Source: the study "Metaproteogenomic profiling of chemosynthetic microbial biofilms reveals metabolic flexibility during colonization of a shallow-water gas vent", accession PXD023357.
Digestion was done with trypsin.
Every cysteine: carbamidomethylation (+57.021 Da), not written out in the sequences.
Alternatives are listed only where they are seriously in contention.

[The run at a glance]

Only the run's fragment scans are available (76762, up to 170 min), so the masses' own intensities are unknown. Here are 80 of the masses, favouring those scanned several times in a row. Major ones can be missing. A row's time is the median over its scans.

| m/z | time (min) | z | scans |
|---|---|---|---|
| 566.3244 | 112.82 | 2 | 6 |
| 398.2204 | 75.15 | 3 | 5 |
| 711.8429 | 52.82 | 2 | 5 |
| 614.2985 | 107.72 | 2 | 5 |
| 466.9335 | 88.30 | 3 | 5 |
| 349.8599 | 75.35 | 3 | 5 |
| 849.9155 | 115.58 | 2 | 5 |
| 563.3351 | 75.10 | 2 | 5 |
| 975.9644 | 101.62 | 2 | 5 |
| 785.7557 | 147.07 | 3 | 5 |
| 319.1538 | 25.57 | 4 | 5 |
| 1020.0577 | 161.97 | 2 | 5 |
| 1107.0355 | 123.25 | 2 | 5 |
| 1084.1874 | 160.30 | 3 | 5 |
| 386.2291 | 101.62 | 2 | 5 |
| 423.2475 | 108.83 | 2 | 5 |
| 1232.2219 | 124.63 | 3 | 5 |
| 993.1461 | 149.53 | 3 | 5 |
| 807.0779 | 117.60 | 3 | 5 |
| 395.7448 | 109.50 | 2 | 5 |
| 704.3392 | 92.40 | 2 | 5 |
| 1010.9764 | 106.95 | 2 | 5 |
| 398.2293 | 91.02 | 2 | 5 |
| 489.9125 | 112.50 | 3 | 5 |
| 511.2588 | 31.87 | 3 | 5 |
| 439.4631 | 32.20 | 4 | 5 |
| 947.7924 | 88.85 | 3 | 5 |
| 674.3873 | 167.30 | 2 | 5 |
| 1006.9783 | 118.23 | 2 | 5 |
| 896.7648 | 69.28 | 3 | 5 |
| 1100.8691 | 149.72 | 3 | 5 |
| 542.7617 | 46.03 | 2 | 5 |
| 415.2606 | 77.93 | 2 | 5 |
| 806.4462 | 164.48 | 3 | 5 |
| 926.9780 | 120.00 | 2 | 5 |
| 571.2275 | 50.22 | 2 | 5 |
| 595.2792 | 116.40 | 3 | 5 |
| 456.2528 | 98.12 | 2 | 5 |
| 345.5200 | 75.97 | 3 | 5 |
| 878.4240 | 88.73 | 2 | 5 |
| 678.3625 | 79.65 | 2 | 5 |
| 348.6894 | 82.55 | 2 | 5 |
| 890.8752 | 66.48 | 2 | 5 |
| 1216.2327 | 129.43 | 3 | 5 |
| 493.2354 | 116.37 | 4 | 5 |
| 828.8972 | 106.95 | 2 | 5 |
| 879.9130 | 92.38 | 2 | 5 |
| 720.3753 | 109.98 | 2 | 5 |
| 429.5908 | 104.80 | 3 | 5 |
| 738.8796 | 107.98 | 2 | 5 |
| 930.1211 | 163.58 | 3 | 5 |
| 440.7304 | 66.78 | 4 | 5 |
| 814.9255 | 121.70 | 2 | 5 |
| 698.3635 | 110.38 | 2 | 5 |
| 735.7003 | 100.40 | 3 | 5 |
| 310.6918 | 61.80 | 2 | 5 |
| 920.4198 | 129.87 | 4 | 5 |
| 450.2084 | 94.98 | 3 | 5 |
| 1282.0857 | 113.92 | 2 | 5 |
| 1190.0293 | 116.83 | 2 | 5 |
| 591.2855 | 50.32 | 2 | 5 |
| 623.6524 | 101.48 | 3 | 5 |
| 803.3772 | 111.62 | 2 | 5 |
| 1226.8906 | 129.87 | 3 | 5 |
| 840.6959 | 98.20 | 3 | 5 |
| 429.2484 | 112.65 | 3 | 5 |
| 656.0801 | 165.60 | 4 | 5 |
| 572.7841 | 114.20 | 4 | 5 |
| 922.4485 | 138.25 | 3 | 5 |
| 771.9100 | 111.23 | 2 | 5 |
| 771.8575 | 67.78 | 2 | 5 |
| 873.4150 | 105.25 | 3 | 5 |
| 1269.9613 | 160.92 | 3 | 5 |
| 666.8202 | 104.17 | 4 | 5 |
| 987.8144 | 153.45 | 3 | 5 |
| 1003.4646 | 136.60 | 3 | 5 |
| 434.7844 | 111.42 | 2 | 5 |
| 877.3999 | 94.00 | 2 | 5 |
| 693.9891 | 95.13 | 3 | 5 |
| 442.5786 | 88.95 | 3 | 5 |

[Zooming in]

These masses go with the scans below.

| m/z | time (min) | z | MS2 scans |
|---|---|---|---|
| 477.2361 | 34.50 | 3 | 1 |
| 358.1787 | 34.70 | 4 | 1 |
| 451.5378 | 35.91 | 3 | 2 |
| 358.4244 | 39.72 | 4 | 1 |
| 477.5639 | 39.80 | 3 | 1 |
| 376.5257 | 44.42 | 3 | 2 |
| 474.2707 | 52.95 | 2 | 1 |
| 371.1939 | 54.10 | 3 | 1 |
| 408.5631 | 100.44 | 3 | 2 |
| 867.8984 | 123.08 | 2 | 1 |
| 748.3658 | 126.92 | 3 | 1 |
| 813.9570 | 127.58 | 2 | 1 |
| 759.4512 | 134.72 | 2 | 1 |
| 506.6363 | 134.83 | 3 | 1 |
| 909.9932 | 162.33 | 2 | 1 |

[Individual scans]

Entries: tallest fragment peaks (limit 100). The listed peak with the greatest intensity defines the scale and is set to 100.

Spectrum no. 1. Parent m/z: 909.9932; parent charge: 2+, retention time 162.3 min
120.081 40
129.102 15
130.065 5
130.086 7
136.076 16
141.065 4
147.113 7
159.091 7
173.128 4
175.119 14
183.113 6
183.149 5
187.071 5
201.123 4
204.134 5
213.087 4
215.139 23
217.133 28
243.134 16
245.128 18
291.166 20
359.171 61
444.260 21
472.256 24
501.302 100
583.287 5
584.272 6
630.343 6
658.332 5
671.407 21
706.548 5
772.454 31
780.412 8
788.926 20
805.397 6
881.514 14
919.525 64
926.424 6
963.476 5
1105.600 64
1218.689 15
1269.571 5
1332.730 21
Top hit: IEPFNLWFTGLPLSGK (0.99)
Fragment ions: y_5 = 501.302, y_10 = 1105.600, y_9 = 919.525, int. PFN = 359.171, Imm-F = 120.081, y_8 = 772.454, int. PF-CO = 217.133, int. PFNL = 472.256, a_2 = 215.139, y_12 = 1332.730, y_7 = 671.407, y_3 = 291.166, y_14(2+) = 788.926, int. PF = 245.128, b_2 = 243.134, y_11 = 1218.689, y_1-H2O = 129.102, y_14-NH3(2+) = 780.412, y_1-NH3 = 130.086, y_1 = 147.113, Imm-W = 159.091, int. PFNLWF = 805.397, b_5-NH3 = 584.272, int. LS-H2O = 183.113, y_2 = 204.134, b_5-H2O = 583.287, int. PFNLW = 658.332, int. LS-CO = 173.128, int. LS = 201.123

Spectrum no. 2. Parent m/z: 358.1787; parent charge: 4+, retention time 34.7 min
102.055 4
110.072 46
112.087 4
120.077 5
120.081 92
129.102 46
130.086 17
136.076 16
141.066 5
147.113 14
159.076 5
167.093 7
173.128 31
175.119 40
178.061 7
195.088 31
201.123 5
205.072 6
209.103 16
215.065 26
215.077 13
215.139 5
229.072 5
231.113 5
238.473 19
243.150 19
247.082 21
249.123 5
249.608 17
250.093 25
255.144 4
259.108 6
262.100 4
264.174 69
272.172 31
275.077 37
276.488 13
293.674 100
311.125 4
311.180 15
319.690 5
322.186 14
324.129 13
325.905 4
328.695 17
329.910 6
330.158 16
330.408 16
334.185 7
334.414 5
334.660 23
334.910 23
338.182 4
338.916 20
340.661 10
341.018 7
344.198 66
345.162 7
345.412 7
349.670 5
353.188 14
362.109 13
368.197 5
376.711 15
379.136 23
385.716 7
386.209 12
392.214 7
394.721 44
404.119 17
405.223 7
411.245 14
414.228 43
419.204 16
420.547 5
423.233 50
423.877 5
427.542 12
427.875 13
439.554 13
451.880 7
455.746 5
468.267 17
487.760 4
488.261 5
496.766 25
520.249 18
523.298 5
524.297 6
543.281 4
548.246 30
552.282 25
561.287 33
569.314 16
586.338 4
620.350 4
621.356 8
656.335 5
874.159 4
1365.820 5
Top hit: NGHEFGTTTGRPR (0.99)
Fragment ions: y_5(2+) = 293.674, Imm-F = 120.081, y_6(2+) = 344.198, y_8(2+) = 423.233, Imm-H = 110.072, y_7(2+) = 394.721, y_8-H2O(2+) = 414.228, y_1 = 175.119, y_10(2+) = 561.287, int. GH = 195.088, y_2 = 272.172, y_10-H2O(2+) = 552.282, y_9(2+) = 496.766, y_4(2+) = 243.150, y_4-NH3 = 468.267, y_5-NH3 = 569.314, int. GRP = 311.180, y_3-NH3 = 411.245, int. GHE = 324.129, y_7-NH3(2+) = 386.209, y_7-H2O(2+) = 385.716, int. GH-CO = 167.093, int. GT = 159.076, y_9-H2O(2+)+i = 488.261, int. GT-H2O = 141.066, y_5 = 586.338, y_2-NH3 = 255.144, Imm-E = 102.055, y_9-H2O(2+) = 487.760, Imm-R-NH3 = 112.087

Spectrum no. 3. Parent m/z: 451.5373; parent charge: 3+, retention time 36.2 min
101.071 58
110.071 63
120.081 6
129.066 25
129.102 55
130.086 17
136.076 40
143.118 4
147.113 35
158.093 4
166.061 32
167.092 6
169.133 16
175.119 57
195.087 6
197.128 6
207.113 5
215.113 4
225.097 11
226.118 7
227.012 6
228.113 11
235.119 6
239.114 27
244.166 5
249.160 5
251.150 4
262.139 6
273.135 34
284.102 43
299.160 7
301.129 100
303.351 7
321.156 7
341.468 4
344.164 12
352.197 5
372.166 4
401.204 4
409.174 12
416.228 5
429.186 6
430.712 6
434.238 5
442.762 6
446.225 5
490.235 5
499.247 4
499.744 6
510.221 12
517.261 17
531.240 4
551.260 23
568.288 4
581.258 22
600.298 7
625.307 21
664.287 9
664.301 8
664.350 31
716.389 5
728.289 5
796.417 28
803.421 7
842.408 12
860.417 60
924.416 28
Top hit: GAYHPVMSTM[Oxidation]DK (0.75); GAYHPVM[Oxidation]STMDK (0.25)
Fragment ions (top candidate): Imm-H = 110.071, y_8-CH4SO = 860.417, a_2 = 101.071, y_1-H2O = 129.102, Imm-Y = 136.076, y_1 = 147.113, y_8 = 924.416, b_2 = 129.066, b_6 = 625.307, y_1-NH3 = 130.086, y_4 = 510.221, y_3 = 409.174, b_4 = 429.186, y_2 = 262.139, y_6 = 728.289, y_4-CH4SO = 446.225, y_9(2+) = 531.240, int. AYH = 372.166

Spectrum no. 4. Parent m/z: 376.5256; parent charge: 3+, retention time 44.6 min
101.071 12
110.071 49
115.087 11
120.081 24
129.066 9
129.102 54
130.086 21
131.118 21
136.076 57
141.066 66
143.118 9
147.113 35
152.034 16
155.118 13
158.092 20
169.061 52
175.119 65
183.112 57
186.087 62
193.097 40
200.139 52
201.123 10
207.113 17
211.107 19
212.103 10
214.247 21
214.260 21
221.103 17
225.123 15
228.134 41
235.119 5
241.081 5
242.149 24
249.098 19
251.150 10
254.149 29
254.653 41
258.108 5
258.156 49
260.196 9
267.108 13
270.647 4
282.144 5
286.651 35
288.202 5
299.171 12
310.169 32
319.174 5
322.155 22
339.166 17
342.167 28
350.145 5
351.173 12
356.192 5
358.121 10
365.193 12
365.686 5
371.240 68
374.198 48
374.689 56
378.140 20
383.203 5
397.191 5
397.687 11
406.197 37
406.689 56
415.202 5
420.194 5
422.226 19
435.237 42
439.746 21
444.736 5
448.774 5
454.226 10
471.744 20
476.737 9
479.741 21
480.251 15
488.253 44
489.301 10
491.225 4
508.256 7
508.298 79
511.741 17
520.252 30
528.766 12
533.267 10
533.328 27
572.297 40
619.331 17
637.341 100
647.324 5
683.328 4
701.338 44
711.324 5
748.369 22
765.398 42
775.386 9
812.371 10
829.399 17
Top hit: ANLQEHLM[Oxidation]R (0.99)
Fragment ions: y_5-CH4SO = 637.341, y_4-CH4SO = 508.298, y_3-CH4SO = 371.240, y_1 = 175.119, b_2 = 186.087, y_6-NH3(2+) = 406.689, b_2-NH3 = 169.061, Imm-H = 110.071, y_2-CH4SO = 258.156, y_5 = 701.338, y_6-CH4SO = 765.398, y_3 = 435.237, y_4-CH4SO(2+) = 254.653, y_4 = 572.297, y_6-H2O(2+) = 406.197, y_4(2+) = 286.651, y_8-NH3(2+) = 520.252, y_5-H2O(2+) = 342.167, y_2 = 322.155, y_7-CH4SO(2+) = 439.746, a_2 = 158.092, y_7(2+) = 471.744, y_6 = 829.399, Imm-Q = 101.071, y_8(2+) = 528.766, y_5(2+) = 351.173, b_3 = 299.171, y_6-NH3 = 812.371, y_5-CH4SO(2+) = 319.174, y_6-CH4SO(2+) = 383.203, int. NLQ = 356.192, b_3-NH3 = 282.144, y_6(2+) = 415.202, y_5-H2O = 683.328

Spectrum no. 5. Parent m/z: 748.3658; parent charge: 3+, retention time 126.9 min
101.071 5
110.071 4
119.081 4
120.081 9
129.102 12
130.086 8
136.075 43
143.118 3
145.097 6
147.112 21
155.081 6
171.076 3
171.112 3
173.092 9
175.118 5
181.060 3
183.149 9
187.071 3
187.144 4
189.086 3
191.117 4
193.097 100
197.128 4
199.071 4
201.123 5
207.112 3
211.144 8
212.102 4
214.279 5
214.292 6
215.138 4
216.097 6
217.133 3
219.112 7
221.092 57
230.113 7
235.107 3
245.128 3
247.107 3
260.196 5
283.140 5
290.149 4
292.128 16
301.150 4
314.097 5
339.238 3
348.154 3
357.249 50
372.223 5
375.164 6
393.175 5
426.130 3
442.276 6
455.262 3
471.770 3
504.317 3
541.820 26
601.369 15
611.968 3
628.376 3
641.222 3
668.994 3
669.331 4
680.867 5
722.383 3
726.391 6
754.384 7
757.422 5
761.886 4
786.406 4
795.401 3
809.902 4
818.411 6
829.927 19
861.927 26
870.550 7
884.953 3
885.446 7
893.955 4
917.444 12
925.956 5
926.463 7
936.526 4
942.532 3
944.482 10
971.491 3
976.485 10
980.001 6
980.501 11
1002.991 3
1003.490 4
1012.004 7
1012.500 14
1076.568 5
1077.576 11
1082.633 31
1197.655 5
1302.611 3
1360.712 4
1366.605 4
Top hit: GYATQSQM[Oxidation]YDPDRIPFPLK (0.99)
Fragment ions: a_2 = 193.097, b_2 = 221.092, y_3 = 357.249, Imm-Y = 136.075, y_9 = 1082.633, y_14(2+) = 861.927, y_9(2+) = 541.820, y_1 = 147.112, y_14-CH4SO(2+) = 829.927, b_3 = 292.128, y_5 = 601.369, y_17(2+)+i = 1012.500, y_15-NH3(2+) = 917.444, y_1-H2O = 129.102, y_17-CH4SO(2+)+i = 980.501, y_16(2+) = 976.485, y_16-CH4SO(2+) = 944.482, int. AT = 173.092, int. IP-CO = 183.149, Imm-F = 120.081, int. IP = 211.144, y_1-NH3 = 130.086, y_17(2+) = 1012.004, y_15(2+)+i = 926.463, y_7 = 870.550, int. TQ = 230.113, y_12(2+) = 754.384, y_13(2+) = 818.411, b_4-H2O = 375.164, int. PDRIPF = 726.391, y_17-CH4SO(2+) = 980.001, int. AT-H2O = 155.081, int. AT-CO = 145.097, int. QS = 216.097, y_15(2+) = 925.956, int. ATQ-H2O = 283.140, b_4 = 393.175, y_2 = 260.196, Imm-Q = 101.071, y_11(2+) = 680.867, y_10 = 1197.655, y_13-NH3(2+) = 809.902, y_11 = 1360.712, y_15-CH4SO(2+) = 893.955, int. ATQ = 301.150, int. TQ-H2O = 212.102, y_17-NH3(2+) = 1003.490, y_12-CH4SO(2+) = 722.383, int. PF = 245.128, int. YA-CO = 207.112, int. M[Oxidation]YD = 426.130, int. PF-CO = 217.133, int. IPFP = 455.262, y_17-H2O(2+) = 1002.991, y_3-H2O = 339.238, y_4 = 504.317, int. YA = 235.107

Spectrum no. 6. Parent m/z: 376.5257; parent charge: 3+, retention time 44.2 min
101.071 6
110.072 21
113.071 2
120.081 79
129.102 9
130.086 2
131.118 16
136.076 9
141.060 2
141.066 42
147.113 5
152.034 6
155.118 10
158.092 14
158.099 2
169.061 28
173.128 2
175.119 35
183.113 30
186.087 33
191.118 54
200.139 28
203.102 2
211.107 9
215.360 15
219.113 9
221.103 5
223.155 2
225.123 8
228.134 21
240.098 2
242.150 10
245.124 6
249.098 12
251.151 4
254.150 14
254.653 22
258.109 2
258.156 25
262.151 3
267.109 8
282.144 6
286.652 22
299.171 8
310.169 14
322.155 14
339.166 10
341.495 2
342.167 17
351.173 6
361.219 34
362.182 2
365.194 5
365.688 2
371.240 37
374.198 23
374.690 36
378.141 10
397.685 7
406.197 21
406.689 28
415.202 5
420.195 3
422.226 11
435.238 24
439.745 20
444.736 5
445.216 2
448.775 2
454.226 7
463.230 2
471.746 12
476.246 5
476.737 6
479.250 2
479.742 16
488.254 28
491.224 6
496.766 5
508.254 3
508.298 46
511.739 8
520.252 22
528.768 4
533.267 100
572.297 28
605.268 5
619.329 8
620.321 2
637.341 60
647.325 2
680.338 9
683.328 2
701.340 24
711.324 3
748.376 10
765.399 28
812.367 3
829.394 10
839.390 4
The same precursor as scan 4 and at about the same time. Shared peaks include scan 4's y_4, y_4(2+), y_5, y_5(2+), y_6, y_6(2+), y_7(2+) and y_8(2+).
Top hit: ANLQEHLM[Oxidation]R (0.99)
Fragment ions: y_5-CH4SO = 637.341, y_4-CH4SO = 508.298, y_3-CH4SO = 371.240, y_1 = 175.119, b_2 = 186.087, y_6-NH3(2+) = 406.689, y_6-CH4SO = 765.399, y_4 = 572.297, b_2-NH3 = 169.061, y_2-CH4SO = 258.156, y_5 = 701.340, y_3 = 435.238, y_8-NH3(2+) = 520.252, y_4-CH4SO(2+) = 254.653, y_4(2+) = 286.652, y_6-H2O(2+) = 406.197, Imm-H = 110.072, y_7-CH4SO(2+) = 439.745, y_5-H2O(2+) = 342.167, a_2 = 158.092, y_2 = 322.155, y_7(2+) = 471.746, y_6 = 829.394, b_3 = 299.171, Imm-Q = 101.071, b_3-NH3 = 282.144, y_5(2+) = 351.173, y_6(2+) = 415.202, y_8-CH4SO(2+) = 496.766, y_8(2+) = 528.768, int. LQEH = 508.254, y_6-NH3 = 812.367, y_7-NH3(2+) = 463.230, y_5-H2O = 683.328

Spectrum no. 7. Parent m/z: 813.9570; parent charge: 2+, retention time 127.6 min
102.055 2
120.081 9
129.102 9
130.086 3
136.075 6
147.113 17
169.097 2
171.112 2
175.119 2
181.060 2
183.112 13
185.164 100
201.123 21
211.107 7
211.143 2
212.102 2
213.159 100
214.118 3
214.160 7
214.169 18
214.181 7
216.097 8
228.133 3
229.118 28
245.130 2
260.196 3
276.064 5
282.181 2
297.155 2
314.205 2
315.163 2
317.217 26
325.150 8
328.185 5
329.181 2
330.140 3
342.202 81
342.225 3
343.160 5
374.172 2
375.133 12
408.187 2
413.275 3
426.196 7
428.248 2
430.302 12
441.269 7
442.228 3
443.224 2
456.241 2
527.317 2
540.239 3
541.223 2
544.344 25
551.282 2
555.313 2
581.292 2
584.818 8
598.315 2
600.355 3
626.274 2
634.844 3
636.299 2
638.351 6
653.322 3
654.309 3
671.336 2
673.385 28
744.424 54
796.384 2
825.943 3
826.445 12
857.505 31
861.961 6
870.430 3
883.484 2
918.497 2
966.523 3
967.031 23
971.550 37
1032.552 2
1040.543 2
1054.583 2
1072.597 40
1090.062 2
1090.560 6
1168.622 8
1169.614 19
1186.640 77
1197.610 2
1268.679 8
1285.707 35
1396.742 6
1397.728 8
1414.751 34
Top hit: IVEVNTNLAENIGIK (0.99)
Fragment ions: a_2 = 185.164, b_2 = 213.159, b_3 = 342.202, y_11 = 1186.640, y_7 = 744.424, y_10 = 1072.597, y_9 = 971.550, y_12 = 1285.707, y_13 = 1414.751, y_8 = 857.505, int. VE = 229.118, y_6 = 673.385, y_3 = 317.217, y_5 = 544.344, int. VE-CO = 201.123, y_11-NH3 = 1169.614, y_1 = 147.113, y_4 = 430.302, y_1-H2O = 129.102, int. EVN-H2O = 325.150, y_12-NH3 = 1268.679, y_11-H2O = 1168.622, y_11-H2O(2+) = 584.818, int. NT = 216.097, y_13-NH3 = 1397.728, b_4 = 441.269, int. VE-H2O = 211.107, b_2+i = 214.160, b_6-H2O = 638.351, y_13-H2O = 1396.742, int. EVN = 343.160, int. VEV = 328.185, y_1-NH3 = 130.086, int. VN = 214.118, y_4-NH3 = 413.275, int. NL = 228.133, int. VEVN = 442.228, int. NTN = 330.140, y_2 = 260.196, y_12-NH3(2+) = 634.844, int. NTNL = 443.224, y_5-NH3 = 527.317, a_3 = 314.205, y_10-H2O = 1054.583, b_5 = 555.313, b_11 = 1197.610, b_8 = 883.484, Imm-E = 102.055, int. VNT-H2O = 297.155, int. VNT = 315.163, int. TNL = 329.181, int. IG = 171.112

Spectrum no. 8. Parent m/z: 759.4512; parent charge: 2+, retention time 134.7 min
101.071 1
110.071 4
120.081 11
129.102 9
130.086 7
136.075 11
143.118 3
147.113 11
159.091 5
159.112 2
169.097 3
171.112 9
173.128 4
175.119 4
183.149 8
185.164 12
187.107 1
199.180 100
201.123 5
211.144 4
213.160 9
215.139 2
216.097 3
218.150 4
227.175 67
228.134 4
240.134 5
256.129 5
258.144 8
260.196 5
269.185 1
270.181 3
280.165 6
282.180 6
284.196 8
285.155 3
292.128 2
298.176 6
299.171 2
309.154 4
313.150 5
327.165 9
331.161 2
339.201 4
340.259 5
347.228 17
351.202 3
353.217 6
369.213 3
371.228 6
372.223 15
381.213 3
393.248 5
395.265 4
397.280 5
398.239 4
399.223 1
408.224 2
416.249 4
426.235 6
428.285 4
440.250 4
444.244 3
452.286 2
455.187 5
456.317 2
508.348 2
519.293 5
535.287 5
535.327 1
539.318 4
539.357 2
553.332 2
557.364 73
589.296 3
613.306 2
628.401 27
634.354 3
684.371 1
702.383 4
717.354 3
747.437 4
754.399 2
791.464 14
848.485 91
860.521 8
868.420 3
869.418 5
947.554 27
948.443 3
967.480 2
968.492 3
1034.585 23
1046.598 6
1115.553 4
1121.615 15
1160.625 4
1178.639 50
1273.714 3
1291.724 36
Top hit: LILGSSVGYAPISIK (0.99)
Fragment ions: a_2 = 199.180, y_8 = 848.485, y_5 = 557.364, b_2 = 227.175, y_12 = 1178.639, y_13 = 1291.724, y_6 = 628.401, y_9 = 947.554, y_10 = 1034.585, y_3 = 347.228, y_11 = 1121.615, y_7 = 791.464, Imm-Y = 136.075, y_1 = 147.113, int. LG = 171.112, y_1-H2O = 129.102, int. LGS = 258.144, int. ILG = 284.196, int. PI-CO = 183.149, y_1-NH3 = 130.086, int. API = 282.180, int. PIS = 298.176, int. ILGS = 371.228, int. PIS-H2O = 280.165, int. IS = 201.123, b_4 = 397.280, b_3 = 340.259, int. LGS-H2O = 240.134, y_2 = 260.196, int. IS-CO = 173.128, y_12-H2O = 1160.625, int. PI = 211.144, int. LG-CO = 143.118, int. AP = 169.097, y_13-H2O = 1273.714, int. APIS = 369.213, int. GSSV = 331.161, y_5-H2O = 539.357, int. SV-CO = 159.112, b_6-H2O = 553.332, int. GYA = 292.128, int. SV = 187.107

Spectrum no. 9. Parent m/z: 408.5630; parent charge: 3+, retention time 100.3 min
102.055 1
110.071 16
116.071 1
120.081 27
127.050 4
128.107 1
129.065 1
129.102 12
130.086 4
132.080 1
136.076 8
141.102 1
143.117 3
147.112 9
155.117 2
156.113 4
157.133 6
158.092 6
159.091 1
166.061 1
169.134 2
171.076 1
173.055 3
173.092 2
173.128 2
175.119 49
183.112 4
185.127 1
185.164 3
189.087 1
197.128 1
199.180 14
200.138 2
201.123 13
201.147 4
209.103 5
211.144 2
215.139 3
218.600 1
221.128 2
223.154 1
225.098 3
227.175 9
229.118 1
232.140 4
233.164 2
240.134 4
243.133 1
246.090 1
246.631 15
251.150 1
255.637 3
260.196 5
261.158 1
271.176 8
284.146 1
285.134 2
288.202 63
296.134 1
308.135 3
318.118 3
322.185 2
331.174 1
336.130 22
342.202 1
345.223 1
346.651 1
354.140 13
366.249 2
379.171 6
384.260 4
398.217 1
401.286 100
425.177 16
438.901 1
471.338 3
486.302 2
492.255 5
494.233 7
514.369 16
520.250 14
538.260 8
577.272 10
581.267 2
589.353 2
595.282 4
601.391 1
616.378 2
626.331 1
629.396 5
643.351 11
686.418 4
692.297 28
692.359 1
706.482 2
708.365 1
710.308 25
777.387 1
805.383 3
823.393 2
Top hit: ESHALGDILIR (0.99)
Fragment ions: y_3 = 401.286, y_2 = 288.202, y_1 = 175.119, b_7-H2O = 692.297, b_7 = 710.308, b_3-H2O = 336.130, Imm-H = 110.071, y_4 = 514.369, b_4 = 425.177, b_5-H2O = 520.250, int. IL-CO = 199.180, int. DI-CO = 201.123, b_3 = 354.140, b_6-H2O = 577.272, int. IL = 227.175, b_5 = 538.260, y_2-NH3 = 271.176, y_1-NH3 = 158.092, int. AL-CO = 157.133, y_5 = 629.396, int. HA = 209.103, y_6 = 686.418, b_6 = 595.282, y_3-NH3 = 384.260, y_3(2+) = 201.147, b_8-H2O = 805.383, int. SH = 225.098, int. GD = 173.055, b_8 = 823.393, int. HAL = 322.185, int. DI = 229.118, int. SHA = 296.134, int. AL = 185.127, a_1 = 102.055, a_2 = 189.087, int. DIL = 342.202, b_7-H2O(2+) = 346.651

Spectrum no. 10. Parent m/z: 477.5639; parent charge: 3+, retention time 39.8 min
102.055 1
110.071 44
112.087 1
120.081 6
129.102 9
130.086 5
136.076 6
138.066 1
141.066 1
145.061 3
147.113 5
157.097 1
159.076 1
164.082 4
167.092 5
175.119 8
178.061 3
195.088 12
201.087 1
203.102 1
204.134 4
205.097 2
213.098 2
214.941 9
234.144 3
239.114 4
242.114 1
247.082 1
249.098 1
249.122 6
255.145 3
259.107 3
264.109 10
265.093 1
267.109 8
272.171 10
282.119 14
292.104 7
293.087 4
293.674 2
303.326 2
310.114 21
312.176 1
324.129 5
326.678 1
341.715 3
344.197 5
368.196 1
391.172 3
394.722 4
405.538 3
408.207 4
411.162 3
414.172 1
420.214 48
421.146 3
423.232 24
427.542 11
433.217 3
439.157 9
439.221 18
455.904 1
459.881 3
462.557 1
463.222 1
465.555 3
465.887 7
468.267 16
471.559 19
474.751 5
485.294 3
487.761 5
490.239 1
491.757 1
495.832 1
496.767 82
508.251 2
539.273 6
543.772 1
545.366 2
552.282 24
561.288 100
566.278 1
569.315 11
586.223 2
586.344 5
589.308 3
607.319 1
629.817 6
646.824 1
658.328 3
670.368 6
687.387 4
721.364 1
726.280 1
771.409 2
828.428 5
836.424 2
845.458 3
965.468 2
Against scan 2, the neutral mass is about 0.98 Da heavier. Recurring here: that scan's y_2, y_5, y_5(2+), y_6(2+), y_7(2+), y_8(2+), y_9(2+) and y_10(2+).
Top hit: N[Deamidated]GHEFGTTTGRPR (0.99)
Fragment ions: y_10(2+) = 561.288, y_9(2+) = 496.767, y_11(3+) = 420.214, Imm-H = 110.071, y_8(2+) = 423.232, y_10-H2O(2+) = 552.282, b_3 = 310.114, precursor-H2O(3+) = 471.559, y_12(3+) = 439.221, y_4-NH3 = 468.267, a_3 = 282.119, int. GH = 195.088, y_5-NH3 = 569.315, y_2 = 272.171, b_4 = 439.157, y_1 = 175.119, int. HE = 267.109, b_3-H2O = 292.104, y_6-NH3 = 670.368, y_11(2+) = 629.817, Imm-F = 120.081, int. GHE = 324.129, y_9-H2O(2+) = 487.761, int. GH-CO = 167.092, y_6(2+) = 344.197, y_8-NH3 = 828.428, y_5 = 586.344, int. HE-CO = 239.114, b_3-NH3 = 293.087, y_7(2+) = 394.722, y_6 = 687.387, a_4 = 411.162, b_4-H2O = 421.146, y_12(2+) = 658.328, y_4 = 485.294, a_2 = 145.061, y_8 = 845.458, y_2-NH3 = 255.145, y_7-NH3 = 771.409, int. FG = 205.097, b_5 = 586.223, y_5(2+) = 293.674, b_7-H2O = 726.280, int. GT = 159.076, Imm-R-NH3 = 112.087, int. HE-H2O = 249.098, int. TT = 203.102, b_8-H2O(2+) = 414.172, Imm-E = 102.055, int. GT-H2O = 141.066

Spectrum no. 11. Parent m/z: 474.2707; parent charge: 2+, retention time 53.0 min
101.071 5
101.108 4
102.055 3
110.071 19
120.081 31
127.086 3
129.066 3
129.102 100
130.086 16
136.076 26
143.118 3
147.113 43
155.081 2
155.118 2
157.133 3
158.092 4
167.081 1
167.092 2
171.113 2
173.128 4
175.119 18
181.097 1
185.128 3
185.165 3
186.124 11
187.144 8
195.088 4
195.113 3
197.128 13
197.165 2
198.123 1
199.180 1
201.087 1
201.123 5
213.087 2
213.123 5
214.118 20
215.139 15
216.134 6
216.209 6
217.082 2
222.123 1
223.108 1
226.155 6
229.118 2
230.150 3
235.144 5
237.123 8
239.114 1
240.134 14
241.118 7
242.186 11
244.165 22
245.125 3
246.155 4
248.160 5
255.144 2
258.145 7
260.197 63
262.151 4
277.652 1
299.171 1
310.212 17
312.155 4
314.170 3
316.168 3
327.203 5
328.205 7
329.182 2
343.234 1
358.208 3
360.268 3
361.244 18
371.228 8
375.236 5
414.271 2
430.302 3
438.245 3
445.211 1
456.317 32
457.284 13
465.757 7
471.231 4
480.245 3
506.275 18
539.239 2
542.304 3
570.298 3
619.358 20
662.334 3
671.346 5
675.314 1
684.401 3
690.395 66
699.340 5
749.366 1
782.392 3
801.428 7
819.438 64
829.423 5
Top hit: KEALMLSR (0.50); KEALMISR (0.50)
Fragment ions (top candidate): y_6 = 690.395, y_7 = 819.438, y_5 = 619.358, y_1 = 175.119, y_4 = 506.275, b_2-H2O = 240.134, b_2 = 258.145, y_7-H2O = 801.428, precursor-NH3(2+) = 465.757, b_2-NH3 = 241.118, b_4-NH3(2+) = 213.123, y_3 = 375.236, a_1 = 101.108, y_1-NH3 = 158.092, y_2 = 262.151, b_3-NH3 = 312.155, y_3-NH3 = 358.208, a_2 = 230.150, int. EAL = 314.170, int. ALM = 316.168, Imm-E = 102.055, y_2-NH3 = 245.125, b_3 = 329.182, int. EALM = 445.211

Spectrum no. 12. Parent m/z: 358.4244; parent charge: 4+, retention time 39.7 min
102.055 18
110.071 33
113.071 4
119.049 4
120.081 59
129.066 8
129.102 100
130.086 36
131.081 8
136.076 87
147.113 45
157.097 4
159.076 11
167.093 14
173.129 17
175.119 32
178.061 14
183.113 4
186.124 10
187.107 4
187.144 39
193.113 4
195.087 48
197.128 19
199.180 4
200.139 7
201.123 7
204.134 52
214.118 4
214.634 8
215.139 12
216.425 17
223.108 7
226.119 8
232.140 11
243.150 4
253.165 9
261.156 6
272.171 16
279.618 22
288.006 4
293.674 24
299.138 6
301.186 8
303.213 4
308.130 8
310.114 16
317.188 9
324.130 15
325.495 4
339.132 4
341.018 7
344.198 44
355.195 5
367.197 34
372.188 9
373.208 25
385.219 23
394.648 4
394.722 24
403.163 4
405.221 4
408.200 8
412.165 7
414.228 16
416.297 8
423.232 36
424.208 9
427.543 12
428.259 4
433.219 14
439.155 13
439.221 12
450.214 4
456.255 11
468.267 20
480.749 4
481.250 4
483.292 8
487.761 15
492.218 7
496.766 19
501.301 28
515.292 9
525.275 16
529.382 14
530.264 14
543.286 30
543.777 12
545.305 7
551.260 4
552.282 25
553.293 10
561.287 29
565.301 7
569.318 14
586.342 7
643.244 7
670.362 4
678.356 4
Same neutral mass as scan 10, at another charge and at about the same time. The peaks in common include that scan's y_5, y_5(2+), y_6(2+), y_7(2+), y_8(2+), y_9(2+), y_10(2+) and y_12(3+).
Top hit: N[Deamidated]GHEFGTTTGRPR (0.95)
Fragment ions: Imm-F = 120.081, y_6(2+) = 344.198, y_8(2+) = 423.232, Imm-H = 110.071, y_1 = 175.119, y_10(2+) = 561.287, y_10-H2O(2+) = 552.282, y_5(2+) = 293.674, y_7(2+) = 394.722, y_4-NH3 = 468.267, y_9(2+) = 496.766, Imm-E = 102.055, y_8-H2O(2+) = 414.228, y_2 = 272.171, b_3 = 310.114, int. GHE = 324.130, y_9-H2O(2+) = 487.761, y_5-NH3 = 569.318, b_4 = 439.155, y_12(3+) = 439.221, y_5 = 586.342, b_6 = 643.244, y_4(2+) = 243.150, y_6-NH3 = 670.362

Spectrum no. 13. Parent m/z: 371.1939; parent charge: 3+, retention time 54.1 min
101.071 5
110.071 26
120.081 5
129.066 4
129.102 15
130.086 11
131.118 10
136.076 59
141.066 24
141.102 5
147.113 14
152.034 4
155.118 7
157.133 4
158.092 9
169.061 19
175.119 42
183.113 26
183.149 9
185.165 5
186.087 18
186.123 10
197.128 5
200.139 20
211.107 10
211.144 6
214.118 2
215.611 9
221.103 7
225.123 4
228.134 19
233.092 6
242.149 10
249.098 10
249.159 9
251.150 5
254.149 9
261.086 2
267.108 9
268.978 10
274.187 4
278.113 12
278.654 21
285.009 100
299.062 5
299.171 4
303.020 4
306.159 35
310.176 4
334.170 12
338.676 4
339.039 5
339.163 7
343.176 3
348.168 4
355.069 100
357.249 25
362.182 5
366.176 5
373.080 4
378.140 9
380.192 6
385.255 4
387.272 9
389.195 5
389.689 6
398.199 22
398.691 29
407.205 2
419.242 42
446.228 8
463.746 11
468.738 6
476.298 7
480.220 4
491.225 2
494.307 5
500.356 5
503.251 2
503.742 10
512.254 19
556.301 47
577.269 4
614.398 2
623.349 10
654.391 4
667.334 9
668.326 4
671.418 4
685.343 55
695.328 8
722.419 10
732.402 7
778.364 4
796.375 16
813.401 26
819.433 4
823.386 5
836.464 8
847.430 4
Against scan 4, this peptide measures about 16.00 Da lighter. Recurring here: that scan's b_2, b_3 and y_1. Moved by the same mass, divided by the ion's charge: that scan's y_2 to 306.159, y_3 to 419.242, y_4 to 556.301, y_4(2+) to 278.654, y_5 to 685.343.
Top hit: ANLQEHLMR (0.99)
Fragment ions: y_5 = 685.343, y_4 = 556.301, y_3 = 419.242, y_1 = 175.119, y_2 = 306.159, y_6-NH3(2+) = 398.691, Imm-H = 110.071, y_6 = 813.401, y_6-H2O(2+) = 398.199, y_4(2+) = 278.654, b_2-NH3 = 169.061, y_8-NH3(2+) = 512.254, b_2 = 186.087, y_6-NH3 = 796.375, y_5-H2O(2+) = 334.170, y_7(2+) = 463.746, y_5-H2O = 667.334, a_2 = 158.092, int. EHL = 380.192, Imm-Q = 101.071, int. EHL-H2O = 362.182, b_3 = 299.171, y_5(2+) = 343.176, y_6(2+) = 407.205
Probable second peptide in the scan: LYNVEHPIK, charge 3, m/z 371.54; its peaks: y_1 = 147.113, y_3 = 357.249, y_4 = 494.307, y_5 = 623.349, y_6 = 722.419, y_7 = 836.464

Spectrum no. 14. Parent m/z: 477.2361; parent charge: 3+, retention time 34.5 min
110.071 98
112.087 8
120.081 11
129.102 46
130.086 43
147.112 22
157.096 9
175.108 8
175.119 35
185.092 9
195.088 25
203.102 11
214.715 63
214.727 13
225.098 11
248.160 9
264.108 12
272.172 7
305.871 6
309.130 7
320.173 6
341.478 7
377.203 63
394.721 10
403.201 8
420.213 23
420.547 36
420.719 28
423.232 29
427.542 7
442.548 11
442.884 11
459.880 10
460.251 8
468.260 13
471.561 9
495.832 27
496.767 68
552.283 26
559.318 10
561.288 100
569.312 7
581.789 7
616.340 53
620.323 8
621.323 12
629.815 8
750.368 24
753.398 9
Same neutral mass as scan 2, at another charge and at about the same time. The peaks in common include scan 2's y_1, y_2, y_7(2+), y_8(2+), y_9(2+) and y_10(2+).
Top hit: NGHEFGTTTGRPR (0.99)
Fragment ions: y_10(2+) = 561.288, Imm-H = 110.071, y_9(2+) = 496.767, y_1 = 175.119, y_8(2+) = 423.232, y_10-H2O(2+) = 552.283, y_11(3+) = 420.213, Imm-F = 120.081, y_7(2+) = 394.721, precursor-NH3(3+) = 471.561, y_11(2+) = 629.815, Imm-R-NH3 = 112.087, y_2 = 272.172, b_3 = 309.130, y_5-NH3 = 569.312

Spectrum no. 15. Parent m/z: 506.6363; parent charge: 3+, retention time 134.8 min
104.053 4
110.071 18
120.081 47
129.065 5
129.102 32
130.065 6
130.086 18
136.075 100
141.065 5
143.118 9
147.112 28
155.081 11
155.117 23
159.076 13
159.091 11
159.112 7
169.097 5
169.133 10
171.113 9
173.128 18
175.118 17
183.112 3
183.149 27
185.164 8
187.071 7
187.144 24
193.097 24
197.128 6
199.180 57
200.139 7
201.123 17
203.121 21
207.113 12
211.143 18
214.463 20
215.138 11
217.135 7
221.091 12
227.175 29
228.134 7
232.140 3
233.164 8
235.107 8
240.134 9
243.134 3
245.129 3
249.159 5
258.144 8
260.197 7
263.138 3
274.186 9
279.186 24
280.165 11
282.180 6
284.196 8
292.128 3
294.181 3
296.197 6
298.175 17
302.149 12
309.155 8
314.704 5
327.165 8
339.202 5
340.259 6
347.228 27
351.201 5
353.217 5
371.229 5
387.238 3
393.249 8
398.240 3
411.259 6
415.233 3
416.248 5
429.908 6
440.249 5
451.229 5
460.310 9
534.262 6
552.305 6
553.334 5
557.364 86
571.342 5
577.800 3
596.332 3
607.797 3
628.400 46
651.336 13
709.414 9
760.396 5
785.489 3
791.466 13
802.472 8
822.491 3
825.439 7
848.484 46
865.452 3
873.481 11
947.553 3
Same neutral mass as scan 8, at another charge and at about the same time. Recurring here: that scan's y_1, y_2, y_3, y_5, y_6, y_7, y_8 and y_9.
Top hit: LILGSSVGYAPISIK (0.99)
Fragment ions: Imm-Y = 136.075, y_5 = 557.364, a_2 = 199.180, y_8 = 848.484, y_6 = 628.400, y_1-H2O = 129.102, b_2 = 227.175, y_1 = 147.112, int. PI-CO = 183.149, y_3 = 347.228, y_5(2+) = 279.186, int. GY-CO = 193.097, int. IS-CO = 173.128, int. PI = 211.143, y_1-NH3 = 130.086, int. IS = 201.123, int. PIS = 298.175, y_7 = 791.466, int. GY = 221.091, int. YA-CO = 207.113, int. PIS-H2O = 280.165, y_4 = 460.310, int. LG = 171.113, int. LGS-H2O = 240.134, int. LG-CO = 143.118, int. YA = 235.107, int. ILG = 284.196, int. LGS = 258.144, y_2 = 260.197, int. PISI = 411.259, int. API = 282.180, b_3 = 340.259, y_11-H2O(2+) = 552.305, b_6 = 571.342, y_6(2+) = 314.704, int. ILGS = 371.229, int. AP = 169.097, b_6-H2O = 553.334, int. IS-H2O = 183.112, int. GYA = 292.128, y_9 = 947.553

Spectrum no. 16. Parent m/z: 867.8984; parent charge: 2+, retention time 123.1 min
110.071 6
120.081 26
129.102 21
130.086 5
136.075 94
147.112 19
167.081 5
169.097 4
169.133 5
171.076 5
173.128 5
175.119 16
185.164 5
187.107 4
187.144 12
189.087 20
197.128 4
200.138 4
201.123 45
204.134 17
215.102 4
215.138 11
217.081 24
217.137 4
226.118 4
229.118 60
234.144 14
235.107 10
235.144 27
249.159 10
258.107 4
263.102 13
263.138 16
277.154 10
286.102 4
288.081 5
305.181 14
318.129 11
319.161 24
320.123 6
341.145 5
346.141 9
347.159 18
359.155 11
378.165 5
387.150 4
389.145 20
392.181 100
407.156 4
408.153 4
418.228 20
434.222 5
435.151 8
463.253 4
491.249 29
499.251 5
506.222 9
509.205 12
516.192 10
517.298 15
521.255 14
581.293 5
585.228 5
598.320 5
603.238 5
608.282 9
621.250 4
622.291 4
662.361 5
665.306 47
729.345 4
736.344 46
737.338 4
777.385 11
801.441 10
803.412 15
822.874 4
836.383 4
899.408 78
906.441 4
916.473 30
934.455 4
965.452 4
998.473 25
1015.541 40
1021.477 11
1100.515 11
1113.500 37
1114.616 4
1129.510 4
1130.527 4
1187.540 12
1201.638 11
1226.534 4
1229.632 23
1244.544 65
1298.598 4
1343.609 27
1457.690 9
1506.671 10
Top hit: DIYVMDVYAGSSEASK (0.99)
Fragment ions: b_3 = 392.181, Imm-Y = 136.075, y_9 = 899.408, y_12 = 1244.544, b_2 = 229.118, y_7 = 665.306, y_8 = 736.344, a_2 = 201.123, y_11 = 1113.500, b_4 = 491.249, y_13 = 1343.609, int. YV-CO = 235.144, y_10 = 998.473, int. SE = 217.081, y_1-H2O = 129.102, int. SE-CO = 189.087, y_1 = 147.112, int. YV = 263.138, y_5 = 521.255, y_3 = 305.181, y_2 = 234.144, int. YVMD = 509.205, int. YA = 235.107, int. IY-CO = 249.159, int. IY = 277.154, y_14 = 1506.671, y_6 = 608.282, int. VMD = 346.141, y_4 = 434.222, y_1-NH3 = 130.086, int. DVY = 378.165, a_4 = 463.253, y_12-H2O = 1226.534, int. DV-CO = 187.107, b_7 = 836.383, int. DV = 215.102, b_5 = 622.291

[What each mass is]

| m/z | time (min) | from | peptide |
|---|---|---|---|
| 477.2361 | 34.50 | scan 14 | NGHEFGTTTGRPR |
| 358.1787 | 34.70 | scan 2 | NGHEFGTTTGRPR |
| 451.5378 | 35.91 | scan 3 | GAYHPVMSTM[Oxidation]DK (site uncertain) |
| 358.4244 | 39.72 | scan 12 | N[Deamidated]GHEFGTTTGRPR |
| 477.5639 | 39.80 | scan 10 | N[Deamidated]GHEFGTTTGRPR |
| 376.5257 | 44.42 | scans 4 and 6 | ANLQEHLM[Oxidation]R |
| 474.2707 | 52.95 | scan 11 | KEALMLSR (I or L uncertain) |
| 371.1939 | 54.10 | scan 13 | ANLQEHLMR |
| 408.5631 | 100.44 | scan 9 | ESHALGDILIR |
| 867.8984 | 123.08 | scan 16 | DIYVMDVYAGSSEASK |
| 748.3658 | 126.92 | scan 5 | GYATQSQM[Oxidation]YDPDRIPFPLK |
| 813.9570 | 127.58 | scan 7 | IVEVNTNLAENIGIK |
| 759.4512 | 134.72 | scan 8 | LILGSSVGYAPISIK |
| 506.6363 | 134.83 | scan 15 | LILGSSVGYAPISIK |
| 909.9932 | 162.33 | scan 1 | IEPFNLWFTGLPLSGK |